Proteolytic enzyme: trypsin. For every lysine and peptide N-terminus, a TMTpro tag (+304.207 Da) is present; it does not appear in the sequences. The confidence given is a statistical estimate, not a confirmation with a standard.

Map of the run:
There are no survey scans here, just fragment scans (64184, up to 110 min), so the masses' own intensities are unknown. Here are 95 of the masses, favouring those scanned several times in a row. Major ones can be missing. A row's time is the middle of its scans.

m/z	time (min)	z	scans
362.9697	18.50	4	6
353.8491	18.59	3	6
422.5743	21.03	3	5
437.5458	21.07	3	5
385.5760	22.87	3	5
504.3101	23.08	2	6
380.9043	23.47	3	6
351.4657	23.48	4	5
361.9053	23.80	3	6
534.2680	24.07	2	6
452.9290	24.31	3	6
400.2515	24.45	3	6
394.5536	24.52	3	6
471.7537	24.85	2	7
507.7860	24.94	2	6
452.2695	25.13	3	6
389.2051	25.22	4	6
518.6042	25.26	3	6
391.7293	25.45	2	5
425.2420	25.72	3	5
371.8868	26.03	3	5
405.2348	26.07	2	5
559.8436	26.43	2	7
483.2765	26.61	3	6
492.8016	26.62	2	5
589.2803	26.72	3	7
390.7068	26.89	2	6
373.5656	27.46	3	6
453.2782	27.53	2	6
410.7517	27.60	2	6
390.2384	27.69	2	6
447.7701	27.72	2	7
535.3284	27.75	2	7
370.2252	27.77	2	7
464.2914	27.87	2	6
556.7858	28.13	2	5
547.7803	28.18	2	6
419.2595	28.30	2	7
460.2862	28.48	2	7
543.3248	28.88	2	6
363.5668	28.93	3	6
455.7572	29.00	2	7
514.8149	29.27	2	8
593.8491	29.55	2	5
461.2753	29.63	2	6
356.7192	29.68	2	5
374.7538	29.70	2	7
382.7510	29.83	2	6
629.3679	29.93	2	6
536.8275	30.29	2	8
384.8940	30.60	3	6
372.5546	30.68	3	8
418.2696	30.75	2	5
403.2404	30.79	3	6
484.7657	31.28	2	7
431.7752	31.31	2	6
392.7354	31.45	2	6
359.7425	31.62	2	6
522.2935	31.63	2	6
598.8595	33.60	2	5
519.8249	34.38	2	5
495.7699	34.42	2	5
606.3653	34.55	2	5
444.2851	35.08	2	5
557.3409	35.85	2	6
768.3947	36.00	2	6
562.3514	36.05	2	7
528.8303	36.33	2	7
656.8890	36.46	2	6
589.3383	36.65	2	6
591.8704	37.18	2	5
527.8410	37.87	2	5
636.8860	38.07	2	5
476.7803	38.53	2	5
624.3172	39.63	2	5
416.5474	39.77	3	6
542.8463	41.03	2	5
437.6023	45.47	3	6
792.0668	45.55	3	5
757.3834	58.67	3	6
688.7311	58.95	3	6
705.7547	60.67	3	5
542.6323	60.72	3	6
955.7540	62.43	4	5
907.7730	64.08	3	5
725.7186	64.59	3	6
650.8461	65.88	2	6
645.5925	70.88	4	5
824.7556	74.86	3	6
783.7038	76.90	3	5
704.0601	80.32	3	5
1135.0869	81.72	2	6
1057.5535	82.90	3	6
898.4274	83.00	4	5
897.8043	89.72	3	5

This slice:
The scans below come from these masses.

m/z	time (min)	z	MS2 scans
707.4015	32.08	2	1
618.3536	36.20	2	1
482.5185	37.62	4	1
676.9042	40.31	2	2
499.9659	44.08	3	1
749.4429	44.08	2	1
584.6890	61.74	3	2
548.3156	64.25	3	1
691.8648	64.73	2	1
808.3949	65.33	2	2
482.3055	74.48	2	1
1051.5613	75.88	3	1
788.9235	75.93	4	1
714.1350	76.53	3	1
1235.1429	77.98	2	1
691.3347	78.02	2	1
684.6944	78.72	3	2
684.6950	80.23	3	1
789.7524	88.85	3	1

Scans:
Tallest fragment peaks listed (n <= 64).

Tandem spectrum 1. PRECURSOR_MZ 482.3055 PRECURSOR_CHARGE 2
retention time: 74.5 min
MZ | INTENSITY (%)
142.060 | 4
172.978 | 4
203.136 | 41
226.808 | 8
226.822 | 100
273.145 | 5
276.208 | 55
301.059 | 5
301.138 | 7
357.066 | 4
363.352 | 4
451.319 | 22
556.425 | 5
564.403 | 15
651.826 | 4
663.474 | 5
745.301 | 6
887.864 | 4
Fragment annotation: no assignments
Potential peptides: no confident match

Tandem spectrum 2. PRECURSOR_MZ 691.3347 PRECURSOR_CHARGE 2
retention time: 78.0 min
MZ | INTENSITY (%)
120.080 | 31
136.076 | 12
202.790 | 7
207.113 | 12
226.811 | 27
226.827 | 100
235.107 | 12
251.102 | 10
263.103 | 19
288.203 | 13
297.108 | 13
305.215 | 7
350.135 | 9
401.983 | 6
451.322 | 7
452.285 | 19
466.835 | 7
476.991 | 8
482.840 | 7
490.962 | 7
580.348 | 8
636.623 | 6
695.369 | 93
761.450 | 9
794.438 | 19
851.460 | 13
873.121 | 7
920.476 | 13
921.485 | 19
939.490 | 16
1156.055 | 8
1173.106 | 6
Fragment annotation:
297.108 → y2
452.285 → b1
580.348 → b2
695.369 → b3
794.438 → b4
851.460 → b5
920.476 → b6-18
207.113 → int(SF-28)
235.107 → int(SF)
263.103 → int(FD)
350.135 → int(SFD)
120.080 → imm. F
136.076 → imm. Y
305.215 → tag ion
Potential peptides:
* FQDVGSFDY	high, 99%

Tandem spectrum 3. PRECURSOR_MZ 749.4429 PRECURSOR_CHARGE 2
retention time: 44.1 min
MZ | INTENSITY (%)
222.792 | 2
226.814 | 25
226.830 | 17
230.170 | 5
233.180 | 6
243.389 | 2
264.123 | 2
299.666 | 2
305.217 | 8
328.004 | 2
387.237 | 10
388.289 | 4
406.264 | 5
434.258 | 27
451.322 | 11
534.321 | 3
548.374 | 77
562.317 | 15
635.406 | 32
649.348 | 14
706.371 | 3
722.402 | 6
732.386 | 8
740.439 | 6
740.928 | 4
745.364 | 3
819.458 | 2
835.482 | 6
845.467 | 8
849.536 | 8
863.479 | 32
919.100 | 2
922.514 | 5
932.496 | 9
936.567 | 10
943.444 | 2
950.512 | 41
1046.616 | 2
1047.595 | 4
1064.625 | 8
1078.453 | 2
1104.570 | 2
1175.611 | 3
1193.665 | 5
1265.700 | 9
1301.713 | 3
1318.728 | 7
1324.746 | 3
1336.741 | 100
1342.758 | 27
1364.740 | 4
Fragment annotation:
451.322 → y1
548.374 → y2
635.406 → y3
849.536 → y5
936.567 → y6
1064.625 → y7
434.258 → b1
562.317 → b2
649.348 → b3
863.479 → b5
950.512 → b6
1046.616 → y7-18
1047.595 → y7-17
732.386 → b4-18
845.467 → b5-18
932.496 → b6-18
406.264 → a1
534.321 → a2
835.482 → a5
922.514 → a6
740.439 → p-18(2+)
740.928 → p-17(2+)
305.217 → tag ion
Potential peptides:
* EQSTLSPK	high, 99%

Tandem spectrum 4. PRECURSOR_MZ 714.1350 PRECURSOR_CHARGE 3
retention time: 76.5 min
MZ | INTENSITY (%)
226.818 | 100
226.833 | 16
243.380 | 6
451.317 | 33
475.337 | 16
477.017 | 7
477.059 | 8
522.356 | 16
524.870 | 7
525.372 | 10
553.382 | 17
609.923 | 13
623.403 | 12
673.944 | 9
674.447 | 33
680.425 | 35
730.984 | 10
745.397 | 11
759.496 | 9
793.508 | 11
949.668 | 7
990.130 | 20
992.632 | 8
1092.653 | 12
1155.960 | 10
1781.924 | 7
Fragment annotation:
451.317 → y1
522.356 → y2
623.403 → y3
680.425 → y4
793.508 → y5
1092.653 → y8
949.668 → b3
475.337 → b3(2+)
524.870 → b4(2+)
553.382 → b5(2+)
609.923 → b6(2+)
674.447 → b7(2+)
730.984 → b8(2+)
759.496 → b9(2+)
Potential peptides:
* KLVVGLEIGTAK	high, 99%

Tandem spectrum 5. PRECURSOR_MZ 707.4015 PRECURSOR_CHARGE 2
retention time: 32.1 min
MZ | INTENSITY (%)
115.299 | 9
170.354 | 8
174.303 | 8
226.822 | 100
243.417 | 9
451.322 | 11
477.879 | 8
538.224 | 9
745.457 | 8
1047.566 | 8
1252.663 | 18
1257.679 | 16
Fragment annotation: no assignments
Potential peptides: unidentified

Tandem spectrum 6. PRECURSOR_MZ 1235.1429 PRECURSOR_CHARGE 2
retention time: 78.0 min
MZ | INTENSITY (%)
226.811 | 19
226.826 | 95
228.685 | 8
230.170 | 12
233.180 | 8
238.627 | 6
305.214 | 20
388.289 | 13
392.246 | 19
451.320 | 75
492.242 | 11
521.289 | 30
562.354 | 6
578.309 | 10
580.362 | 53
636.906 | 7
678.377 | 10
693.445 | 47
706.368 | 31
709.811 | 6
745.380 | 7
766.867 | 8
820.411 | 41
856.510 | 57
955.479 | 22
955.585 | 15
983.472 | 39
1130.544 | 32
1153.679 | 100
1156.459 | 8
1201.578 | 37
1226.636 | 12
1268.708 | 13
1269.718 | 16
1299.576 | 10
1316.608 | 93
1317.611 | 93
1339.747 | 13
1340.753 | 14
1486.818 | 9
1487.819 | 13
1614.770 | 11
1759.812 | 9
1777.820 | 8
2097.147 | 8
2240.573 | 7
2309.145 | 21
Fragment annotation:
451.320 → y1
580.362 → y2
693.445 → y3
856.510 → y4
955.585 → y5
1153.679 → y7
1268.708 → y8
1339.747 → y9
1486.818 → y10
392.246 → b1
521.289 → b2
578.309 → b3
706.368 → b4
820.411 → b5
983.472 → b6
1130.544 → b7
1201.578 → b8
1316.608 → b9
562.354 → y2-18
1299.576 → b9-17
1759.812 → b13-17
678.377 → a4
955.479 → a6
1226.636 → p-17(2+)
305.214 → tag ion
1269.718 → y8+i
1317.611 → b9+i
1340.753 → y9+i
1487.819 → y10+i
Potential peptides:
* SEGQNYFADPTVYIEK	high, 99%

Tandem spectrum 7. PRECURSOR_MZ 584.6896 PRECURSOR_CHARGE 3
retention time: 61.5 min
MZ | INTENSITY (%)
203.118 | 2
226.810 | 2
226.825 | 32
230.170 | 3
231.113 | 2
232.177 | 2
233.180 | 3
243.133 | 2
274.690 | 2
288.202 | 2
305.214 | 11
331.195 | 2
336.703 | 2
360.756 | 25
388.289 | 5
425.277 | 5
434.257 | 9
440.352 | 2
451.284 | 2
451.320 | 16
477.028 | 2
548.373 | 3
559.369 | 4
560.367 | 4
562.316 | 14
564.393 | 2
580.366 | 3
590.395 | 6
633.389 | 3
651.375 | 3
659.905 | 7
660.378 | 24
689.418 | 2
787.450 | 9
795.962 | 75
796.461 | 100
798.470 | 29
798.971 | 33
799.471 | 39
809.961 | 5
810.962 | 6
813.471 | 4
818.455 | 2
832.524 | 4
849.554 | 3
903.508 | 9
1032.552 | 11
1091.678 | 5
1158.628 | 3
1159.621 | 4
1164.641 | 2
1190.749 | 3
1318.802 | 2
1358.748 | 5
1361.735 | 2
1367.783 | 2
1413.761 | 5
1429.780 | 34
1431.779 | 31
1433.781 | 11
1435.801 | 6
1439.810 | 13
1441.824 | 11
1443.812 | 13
Fragment annotation:
451.320 → y1
360.756 → y3(2+)
849.554 → y4
425.277 → y4(2+)
1091.678 → y6
1190.749 → y7
1318.802 → y8
659.905 → y8(2+)
434.257 → b1
562.316 → b2
903.508 → b5
1032.552 → b6
651.375 → b8(2+)
590.395 → y2-17
832.524 → y4-17
633.389 → a3
305.214 → tag ion
Potential peptides:
* EQVLEEIRK	high, 99%

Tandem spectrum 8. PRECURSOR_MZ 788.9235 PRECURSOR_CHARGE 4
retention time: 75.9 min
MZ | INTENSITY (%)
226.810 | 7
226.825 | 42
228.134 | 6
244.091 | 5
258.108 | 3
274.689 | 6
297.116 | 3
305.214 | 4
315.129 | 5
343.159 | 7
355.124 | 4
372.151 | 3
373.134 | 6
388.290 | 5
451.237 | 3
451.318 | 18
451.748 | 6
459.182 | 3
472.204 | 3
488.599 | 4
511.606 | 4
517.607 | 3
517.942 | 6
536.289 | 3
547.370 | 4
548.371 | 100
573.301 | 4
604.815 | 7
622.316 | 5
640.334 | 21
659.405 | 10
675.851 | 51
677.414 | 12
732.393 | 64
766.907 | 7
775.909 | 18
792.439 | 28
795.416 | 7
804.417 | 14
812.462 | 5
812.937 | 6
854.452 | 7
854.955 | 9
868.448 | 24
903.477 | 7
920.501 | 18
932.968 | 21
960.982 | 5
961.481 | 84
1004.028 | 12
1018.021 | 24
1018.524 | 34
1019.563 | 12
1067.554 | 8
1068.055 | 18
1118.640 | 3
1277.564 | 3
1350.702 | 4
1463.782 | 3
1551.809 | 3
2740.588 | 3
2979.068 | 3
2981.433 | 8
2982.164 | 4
Fragment annotation:
451.318 → y1
548.371 → y2
274.689 → y2(2+)
677.414 → y3
792.439 → y4
920.501 → y5
1019.563 → y6
1118.640 → y7
604.815 → b8(2+)
640.334 → b9(2+)
1350.702 → b10
675.851 → b10(2+)
1463.782 → b11
732.393 → b11(2+)
775.909 → b12(2+)
804.417 → b13(2+)
868.448 → b14(2+)
932.968 → b15(2+)
961.481 → b16(2+)
1018.021 → b17(2+)
1067.554 → b18(2+)
659.405 → y3-18
903.477 → y5-17
451.748 → y5-18(2+)
766.907 → b12-18(2+)
795.416 → b13-18(2+)
228.134 → int(VQ)
244.091 → int(QD)
258.108 → int(QE)
297.116 → int(GQE-18)
315.129 → int(GQE)
343.159 → int(VQD)
355.124 → int(QDE-18)
372.151 → int(GQEG)
373.134 → int(QDE)
472.204 → int(VQDE)
305.214 → tag ion
1018.524 → b17(2+)+i
1068.055 → b18(2+)+i
Potential peptides:
* SVSRDEVMAALSGQEGIVVQDEPK	high, 99%

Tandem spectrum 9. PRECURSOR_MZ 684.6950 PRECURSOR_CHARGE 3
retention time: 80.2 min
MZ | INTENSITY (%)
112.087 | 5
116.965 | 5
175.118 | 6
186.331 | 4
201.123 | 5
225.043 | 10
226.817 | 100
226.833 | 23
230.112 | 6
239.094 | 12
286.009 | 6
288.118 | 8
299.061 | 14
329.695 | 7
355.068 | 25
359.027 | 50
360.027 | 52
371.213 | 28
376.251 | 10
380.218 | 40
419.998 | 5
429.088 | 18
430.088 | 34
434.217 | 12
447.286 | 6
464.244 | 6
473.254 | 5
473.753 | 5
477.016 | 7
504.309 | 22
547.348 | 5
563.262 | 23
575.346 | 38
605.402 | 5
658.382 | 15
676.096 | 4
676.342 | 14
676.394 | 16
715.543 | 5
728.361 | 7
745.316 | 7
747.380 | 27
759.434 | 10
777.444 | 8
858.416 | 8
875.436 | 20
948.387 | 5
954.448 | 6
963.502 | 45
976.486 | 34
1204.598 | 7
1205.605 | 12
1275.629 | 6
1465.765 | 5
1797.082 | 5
Fragment annotation:
175.118 → y1
434.217 → y3
563.262 → y4
676.342 → y5
747.380 → y6
875.436 → y7
976.486 → y8
1204.598 → y10
1275.629 → y11
376.251 → b1
447.286 → b2
504.309 → b3
575.346 → b4
676.394 → b5
777.444 → b6
963.502 → b8
858.416 → y7-17
658.382 → b5-18
759.434 → b6-18
547.348 → a4
230.112 → int(GAT)
288.118 → int(TAN[Deamidated])
112.087 → imm. R-17
Potential peptides:
* AAGATTAN[Deamidated]ITQAIEQMR	high, 99%

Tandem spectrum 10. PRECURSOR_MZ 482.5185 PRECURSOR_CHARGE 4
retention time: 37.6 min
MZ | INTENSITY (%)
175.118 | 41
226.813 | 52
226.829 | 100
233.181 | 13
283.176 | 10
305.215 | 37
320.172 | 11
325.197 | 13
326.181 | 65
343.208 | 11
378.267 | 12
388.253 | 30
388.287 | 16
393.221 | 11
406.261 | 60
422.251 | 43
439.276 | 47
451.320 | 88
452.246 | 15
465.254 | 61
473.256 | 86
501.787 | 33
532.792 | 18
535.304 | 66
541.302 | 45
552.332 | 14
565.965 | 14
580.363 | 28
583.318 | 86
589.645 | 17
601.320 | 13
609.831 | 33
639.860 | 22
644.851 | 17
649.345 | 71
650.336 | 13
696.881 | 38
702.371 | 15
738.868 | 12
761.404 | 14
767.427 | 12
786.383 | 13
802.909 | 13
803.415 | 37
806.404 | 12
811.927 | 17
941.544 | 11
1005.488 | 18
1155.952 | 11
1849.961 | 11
Fragment annotation:
451.320 → y1
580.363 → y2
501.787 → y5(2+)
583.318 → y6(2+)
639.860 → y7(2+)
696.881 → y8(2+)
761.404 → y9(2+)
406.261 → b1
535.304 → b2
649.345 → b3
541.302 → b6(2+)
609.831 → b7(2+)
738.868 → b9(2+)
532.792 → b6-17(2+)
601.320 → b7-17(2+)
378.267 → a1
320.172 → int(YR)
305.215 → tag ion
Potential peptides:
* TENLYRHEEK	high, 99%

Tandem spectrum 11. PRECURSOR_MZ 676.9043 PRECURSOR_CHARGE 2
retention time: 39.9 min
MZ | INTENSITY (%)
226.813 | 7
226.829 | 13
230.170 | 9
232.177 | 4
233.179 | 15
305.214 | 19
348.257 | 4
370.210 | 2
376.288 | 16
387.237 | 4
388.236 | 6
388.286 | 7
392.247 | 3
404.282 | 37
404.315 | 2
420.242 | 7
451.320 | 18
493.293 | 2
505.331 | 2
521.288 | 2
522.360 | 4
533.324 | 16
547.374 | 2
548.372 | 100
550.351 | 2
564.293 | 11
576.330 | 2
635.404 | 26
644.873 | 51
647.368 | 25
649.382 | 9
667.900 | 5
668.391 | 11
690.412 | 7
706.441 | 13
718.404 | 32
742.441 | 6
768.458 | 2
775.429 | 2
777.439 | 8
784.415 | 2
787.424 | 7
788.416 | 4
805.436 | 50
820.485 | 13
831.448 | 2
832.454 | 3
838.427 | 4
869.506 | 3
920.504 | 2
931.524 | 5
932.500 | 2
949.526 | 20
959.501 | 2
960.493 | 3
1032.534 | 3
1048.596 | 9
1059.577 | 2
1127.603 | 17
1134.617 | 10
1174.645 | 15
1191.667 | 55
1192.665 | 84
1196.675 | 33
Fragment annotation:
451.320 → y1
548.372 → y2
635.404 → y3
706.441 → y4
820.485 → y5
949.526 → y6
404.282 → b1
533.324 → b2
647.368 → b3
718.404 → b4
805.436 → b5
931.524 → y6-18
932.500 → y6-17
787.424 → b5-18
788.416 → b5-17
376.288 → a1
505.331 → a2
690.412 → a4
777.439 → a5
667.900 → p-18(2+)
668.391 → p-17(2+)
305.214 → tag ion
Potential peptides:
* VENASPK	high, 99%

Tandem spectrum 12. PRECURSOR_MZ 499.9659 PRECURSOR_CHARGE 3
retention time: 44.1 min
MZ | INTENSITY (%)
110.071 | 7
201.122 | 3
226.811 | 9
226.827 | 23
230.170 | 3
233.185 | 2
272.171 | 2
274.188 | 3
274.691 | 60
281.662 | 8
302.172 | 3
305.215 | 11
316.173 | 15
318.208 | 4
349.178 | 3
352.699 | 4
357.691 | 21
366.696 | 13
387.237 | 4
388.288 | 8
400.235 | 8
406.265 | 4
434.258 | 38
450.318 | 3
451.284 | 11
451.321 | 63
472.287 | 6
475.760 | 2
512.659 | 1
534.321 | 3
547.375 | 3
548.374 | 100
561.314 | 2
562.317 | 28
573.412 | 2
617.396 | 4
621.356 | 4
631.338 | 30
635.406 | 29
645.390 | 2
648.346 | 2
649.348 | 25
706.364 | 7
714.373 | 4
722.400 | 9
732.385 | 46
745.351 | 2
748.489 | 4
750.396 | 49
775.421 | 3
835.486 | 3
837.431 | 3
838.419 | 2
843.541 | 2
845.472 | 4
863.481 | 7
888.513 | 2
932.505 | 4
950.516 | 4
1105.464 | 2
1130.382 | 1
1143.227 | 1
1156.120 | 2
Same neutral mass as scan 3, in a different charge state and at about the same time. The peaks in common include scan 3's b1, b2, b3, b5, b6, y1, y2 and y3.
Fragment annotation:
451.321 → y1
548.374 → y2
274.691 → y2(2+)
635.406 → y3
318.208 → y3(2+)
748.489 → y4
434.258 → b1
562.317 → b2
649.348 → b3
750.396 → b4
863.481 → b5
950.516 → b6
617.396 → y3-18
631.338 → b3-18
732.385 → b4-18
845.472 → b5-18
932.505 → b6-18
406.265 → a1
534.321 → a2
621.356 → a3
722.400 → a4
835.486 → a5
201.122 → int(LS)
302.172 → int(STL)
305.215 → tag ion
Potential peptides:
* EQSTLSPK	high, 99%

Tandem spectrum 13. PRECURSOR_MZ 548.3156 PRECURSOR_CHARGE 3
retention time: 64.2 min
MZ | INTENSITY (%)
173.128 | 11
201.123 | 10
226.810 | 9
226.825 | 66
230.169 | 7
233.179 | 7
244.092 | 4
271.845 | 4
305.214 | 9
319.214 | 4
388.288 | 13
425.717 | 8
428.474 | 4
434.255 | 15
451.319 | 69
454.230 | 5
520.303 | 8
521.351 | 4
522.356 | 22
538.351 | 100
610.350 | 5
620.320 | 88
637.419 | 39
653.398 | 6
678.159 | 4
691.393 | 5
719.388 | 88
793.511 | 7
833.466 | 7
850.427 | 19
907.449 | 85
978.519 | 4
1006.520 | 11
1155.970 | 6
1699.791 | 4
Fragment annotation:
451.319 → y1
538.351 → y2
637.419 → y3
319.214 → y3(2+)
793.511 → y5
434.255 → b1
620.320 → b3
719.388 → b4
850.427 → b5
907.449 → b6
1006.520 → b7
691.393 → a4
978.519 → a7
305.214 → tag ion
Potential peptides:
* EADVMGVVSK	high, 99%

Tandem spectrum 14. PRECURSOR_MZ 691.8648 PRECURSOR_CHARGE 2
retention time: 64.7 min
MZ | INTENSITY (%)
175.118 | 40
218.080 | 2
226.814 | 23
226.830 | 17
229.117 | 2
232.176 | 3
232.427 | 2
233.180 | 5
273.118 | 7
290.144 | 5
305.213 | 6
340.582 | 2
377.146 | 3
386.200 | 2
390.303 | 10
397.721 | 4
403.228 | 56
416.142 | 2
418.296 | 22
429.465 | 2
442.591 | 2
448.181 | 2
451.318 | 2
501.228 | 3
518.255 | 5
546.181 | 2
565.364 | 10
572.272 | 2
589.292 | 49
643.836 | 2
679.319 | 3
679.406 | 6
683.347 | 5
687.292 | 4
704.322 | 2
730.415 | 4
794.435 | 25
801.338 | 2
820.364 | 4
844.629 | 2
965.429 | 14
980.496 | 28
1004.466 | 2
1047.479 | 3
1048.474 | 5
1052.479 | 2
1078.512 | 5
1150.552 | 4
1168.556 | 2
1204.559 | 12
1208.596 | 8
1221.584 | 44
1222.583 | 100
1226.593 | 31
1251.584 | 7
Fragment annotation:
175.118 → y1
290.144 → y2
403.228 → y3
518.255 → y4
589.292 → y5
704.322 → y6
965.429 → y8
418.296 → b1
565.364 → b2
679.406 → b3
794.435 → b4
980.496 → b6
1208.596 → b8
273.118 → y2-17
386.200 → y3-17
501.228 → y4-17
687.292 → y6-17
801.338 → y7-17
390.303 → a1
683.347 → p-17(2+)
229.117 → int(DI)
377.146 → int(FND)
416.142 → int(NDAD)
448.181 → int(FNDA)
305.213 → tag ion
Potential peptides:
* LFNDADIDR	high, 99%

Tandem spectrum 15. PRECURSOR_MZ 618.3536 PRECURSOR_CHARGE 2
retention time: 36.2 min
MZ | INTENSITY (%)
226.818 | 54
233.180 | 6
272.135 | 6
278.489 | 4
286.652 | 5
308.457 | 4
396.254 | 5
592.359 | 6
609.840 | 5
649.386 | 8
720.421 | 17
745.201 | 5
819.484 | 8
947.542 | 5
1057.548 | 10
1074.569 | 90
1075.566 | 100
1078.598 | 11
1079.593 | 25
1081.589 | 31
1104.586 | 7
Fragment annotation:
592.359 → b3
649.386 → b4
720.421 → b5
819.484 → b6
947.542 → b7
272.135 → y2-17
609.840 → p-17(2+)
Potential peptides:
* SSLGAVQNR	fairly high, 90%

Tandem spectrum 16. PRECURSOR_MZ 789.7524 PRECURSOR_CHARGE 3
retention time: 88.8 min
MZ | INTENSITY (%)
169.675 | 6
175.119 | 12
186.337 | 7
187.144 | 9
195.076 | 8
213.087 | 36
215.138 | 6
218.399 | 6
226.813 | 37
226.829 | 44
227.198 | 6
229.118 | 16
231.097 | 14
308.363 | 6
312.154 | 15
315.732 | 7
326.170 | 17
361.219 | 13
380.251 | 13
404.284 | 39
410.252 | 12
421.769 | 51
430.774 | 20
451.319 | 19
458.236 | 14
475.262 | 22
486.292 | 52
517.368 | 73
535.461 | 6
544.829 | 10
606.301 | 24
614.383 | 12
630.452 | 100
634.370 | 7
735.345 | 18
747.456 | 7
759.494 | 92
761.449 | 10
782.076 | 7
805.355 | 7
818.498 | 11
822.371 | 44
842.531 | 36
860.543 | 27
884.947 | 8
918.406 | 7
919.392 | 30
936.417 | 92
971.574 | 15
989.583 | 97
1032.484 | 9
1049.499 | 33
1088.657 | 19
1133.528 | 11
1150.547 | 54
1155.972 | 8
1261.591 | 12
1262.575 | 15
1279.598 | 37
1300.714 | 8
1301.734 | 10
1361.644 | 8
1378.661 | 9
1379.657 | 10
Fragment annotation:
175.119 → y1
361.219 → y3
475.262 → y4
606.301 → y5
735.345 → y6
822.371 → y7
936.417 → y8
1049.499 → y9
1150.547 → y10
1279.598 → y11
1378.661 → y12
404.284 → b1
517.368 → b2
630.452 → b3
759.494 → b4
860.543 → b5
989.583 → b6
1088.657 → b7
458.236 → y4-17
805.355 → y7-17
918.406 → y8-18
919.392 → y8-17
1032.484 → y9-17
1133.528 → y10-17
1261.591 → y11-18
1262.575 → y11-17
1361.644 → y12-17
842.531 → b5-18
971.574 → b6-18
1300.714 → b9-18
187.144 → int(TL-28)
213.087 → int(ET-18)
215.138 → int(TL)
229.118 → int(EV)
231.097 → int(ET)
1379.657 → y12+i
Potential peptides:
* VLLETEVETLNSEMNSVR	high, 99%

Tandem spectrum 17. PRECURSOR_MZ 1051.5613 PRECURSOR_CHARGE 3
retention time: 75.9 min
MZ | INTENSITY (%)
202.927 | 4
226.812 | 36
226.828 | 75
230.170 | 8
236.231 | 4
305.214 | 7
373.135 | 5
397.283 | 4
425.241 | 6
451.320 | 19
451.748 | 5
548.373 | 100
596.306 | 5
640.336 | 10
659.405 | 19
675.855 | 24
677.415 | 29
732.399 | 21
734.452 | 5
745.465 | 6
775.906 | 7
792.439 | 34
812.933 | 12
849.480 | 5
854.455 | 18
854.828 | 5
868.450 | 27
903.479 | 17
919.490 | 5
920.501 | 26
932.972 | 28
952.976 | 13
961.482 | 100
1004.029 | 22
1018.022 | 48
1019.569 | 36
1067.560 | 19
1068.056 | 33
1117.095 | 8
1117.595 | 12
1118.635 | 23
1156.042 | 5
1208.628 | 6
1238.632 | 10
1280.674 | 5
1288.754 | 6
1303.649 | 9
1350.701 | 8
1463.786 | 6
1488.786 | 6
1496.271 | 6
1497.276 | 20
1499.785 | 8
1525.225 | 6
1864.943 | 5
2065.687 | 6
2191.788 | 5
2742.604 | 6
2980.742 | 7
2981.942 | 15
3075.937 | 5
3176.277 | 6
The same neutral mass as scan 8, at another charge and at about the same time. Shared peaks include that scan's b18(2+), y1, y2, y3, y4, y5, y6 and y7.
Fragment annotation:
451.320 → y1
548.373 → y2
677.415 → y3
792.439 → y4
920.501 → y5
1019.569 → y6
1118.635 → y7
1288.754 → y9
734.452 → b4
849.480 → b5
425.241 → b5(2+)
1208.628 → b8
640.336 → b9(2+)
1350.701 → b10
675.855 → b10(2+)
1463.786 → b11
732.399 → b11(2+)
775.906 → b12(2+)
868.450 → b14(2+)
1864.943 → b15
932.972 → b15(2+)
961.482 → b16(2+)
1018.022 → b17(2+)
1067.560 → b18(2+)
1117.095 → b19(2+)
1238.632 → b21(2+)
659.405 → y3-18
903.479 → y5-17
451.748 → y5-18(2+)
596.306 → b8-17(2+)
952.976 → b16-17(2+)
373.135 → int(QDE)
305.214 → tag ion
1068.056 → b18(2+)+i
1117.595 → b19(2+)+i
Potential peptides:
* SVSRDEVMAALSGQEGIVVQDEPK	high, 99%

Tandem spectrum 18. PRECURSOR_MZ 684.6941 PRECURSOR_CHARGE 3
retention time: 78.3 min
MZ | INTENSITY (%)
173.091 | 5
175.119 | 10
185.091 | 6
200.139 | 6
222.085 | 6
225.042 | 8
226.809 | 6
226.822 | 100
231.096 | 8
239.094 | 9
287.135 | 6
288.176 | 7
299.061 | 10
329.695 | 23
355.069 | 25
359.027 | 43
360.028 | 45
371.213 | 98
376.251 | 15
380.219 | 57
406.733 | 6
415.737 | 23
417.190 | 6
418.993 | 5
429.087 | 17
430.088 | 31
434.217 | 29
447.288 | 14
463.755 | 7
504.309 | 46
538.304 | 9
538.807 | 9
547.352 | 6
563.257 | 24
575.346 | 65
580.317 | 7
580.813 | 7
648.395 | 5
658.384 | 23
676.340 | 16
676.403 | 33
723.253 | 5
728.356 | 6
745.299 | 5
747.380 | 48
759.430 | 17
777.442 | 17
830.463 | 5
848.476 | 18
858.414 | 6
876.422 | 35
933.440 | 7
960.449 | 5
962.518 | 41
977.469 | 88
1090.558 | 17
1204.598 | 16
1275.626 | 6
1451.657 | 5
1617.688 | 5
The same precursor as scan 9, but 2 min earlier. A modification may sit on another residue here, which would move the fragments between the two sites. Recurring here: that scan's b6, y1, y3, y4, y5, y6, y10 and y11.
Fragment annotation:
175.119 → y1
434.217 → y3
563.257 → y4
676.340 → y5
747.380 → y6
876.422 → y7
977.469 → y8
1090.558 → y9
1204.598 → y10
1275.626 → y11
376.251 → b1
447.288 → b2
504.309 → b3
575.346 → b4
777.442 → b6
848.476 → b7
962.518 → b8
417.190 → y3-17
858.414 → y7-18
960.449 → y8-17
658.384 → b5-18
759.430 → b6-18
830.463 → b7-18
547.352 → a4
173.091 → int(AT)
231.096 → int(TQ[Deamidated])
287.135 → int(TAN)
Potential peptides:
* AAGATTANITQ[Deamidated]AIEQMR	high, 99%

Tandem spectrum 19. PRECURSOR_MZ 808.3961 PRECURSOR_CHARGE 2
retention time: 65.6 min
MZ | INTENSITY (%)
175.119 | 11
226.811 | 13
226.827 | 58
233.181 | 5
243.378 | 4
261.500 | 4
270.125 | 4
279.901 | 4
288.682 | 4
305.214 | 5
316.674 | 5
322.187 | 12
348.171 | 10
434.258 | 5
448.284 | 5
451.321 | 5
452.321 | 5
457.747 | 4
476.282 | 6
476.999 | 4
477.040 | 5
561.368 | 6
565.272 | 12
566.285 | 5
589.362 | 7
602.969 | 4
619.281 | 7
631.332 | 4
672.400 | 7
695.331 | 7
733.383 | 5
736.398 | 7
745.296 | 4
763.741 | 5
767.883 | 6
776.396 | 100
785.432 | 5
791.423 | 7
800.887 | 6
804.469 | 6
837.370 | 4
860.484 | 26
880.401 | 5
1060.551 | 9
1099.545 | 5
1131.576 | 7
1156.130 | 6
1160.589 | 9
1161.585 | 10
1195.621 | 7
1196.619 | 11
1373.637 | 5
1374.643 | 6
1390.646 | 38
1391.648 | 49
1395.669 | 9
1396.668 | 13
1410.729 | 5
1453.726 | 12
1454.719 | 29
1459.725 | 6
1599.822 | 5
Fragment annotation:
175.119 → y1
322.187 → y2
565.272 → y4
880.401 → y6
476.282 → b2
589.362 → b3
736.398 → b4
672.400 → b4-64
448.284 → a2
561.368 → a3
776.396 → p-64(2+)
305.214 → tag ion
Potential peptides:
* GNIM[Oxidation]WENEFR	fairly high, 90%

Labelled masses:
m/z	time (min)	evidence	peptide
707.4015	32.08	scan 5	unlabelled
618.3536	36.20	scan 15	SSLGAVQNR
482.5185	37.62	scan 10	TENLYRHEEK
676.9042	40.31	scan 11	VENASPK
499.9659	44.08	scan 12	EQSTLSPK
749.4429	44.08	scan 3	EQSTLSPK
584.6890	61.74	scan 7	EQVLEEIRK
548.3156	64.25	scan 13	EADVMGVVSK
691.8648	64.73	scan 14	LFNDADIDR
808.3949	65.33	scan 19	GNIM[Oxidation]WENEFR
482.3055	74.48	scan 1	unlabelled
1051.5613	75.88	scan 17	SVSRDEVMAALSGQEGIVVQDEPK
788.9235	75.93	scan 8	SVSRDEVMAALSGQEGIVVQDEPK
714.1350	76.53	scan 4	KLVVGLEIGTAK
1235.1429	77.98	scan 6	SEGQNYFADPTVYIEK
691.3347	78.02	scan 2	FQDVGSFDY
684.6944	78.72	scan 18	AAGATTANITQ[Deamidated]AIEQMR
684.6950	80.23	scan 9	AAGATTAN[Deamidated]ITQAIEQMR
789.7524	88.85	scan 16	VLLETEVETLNSEMNSVR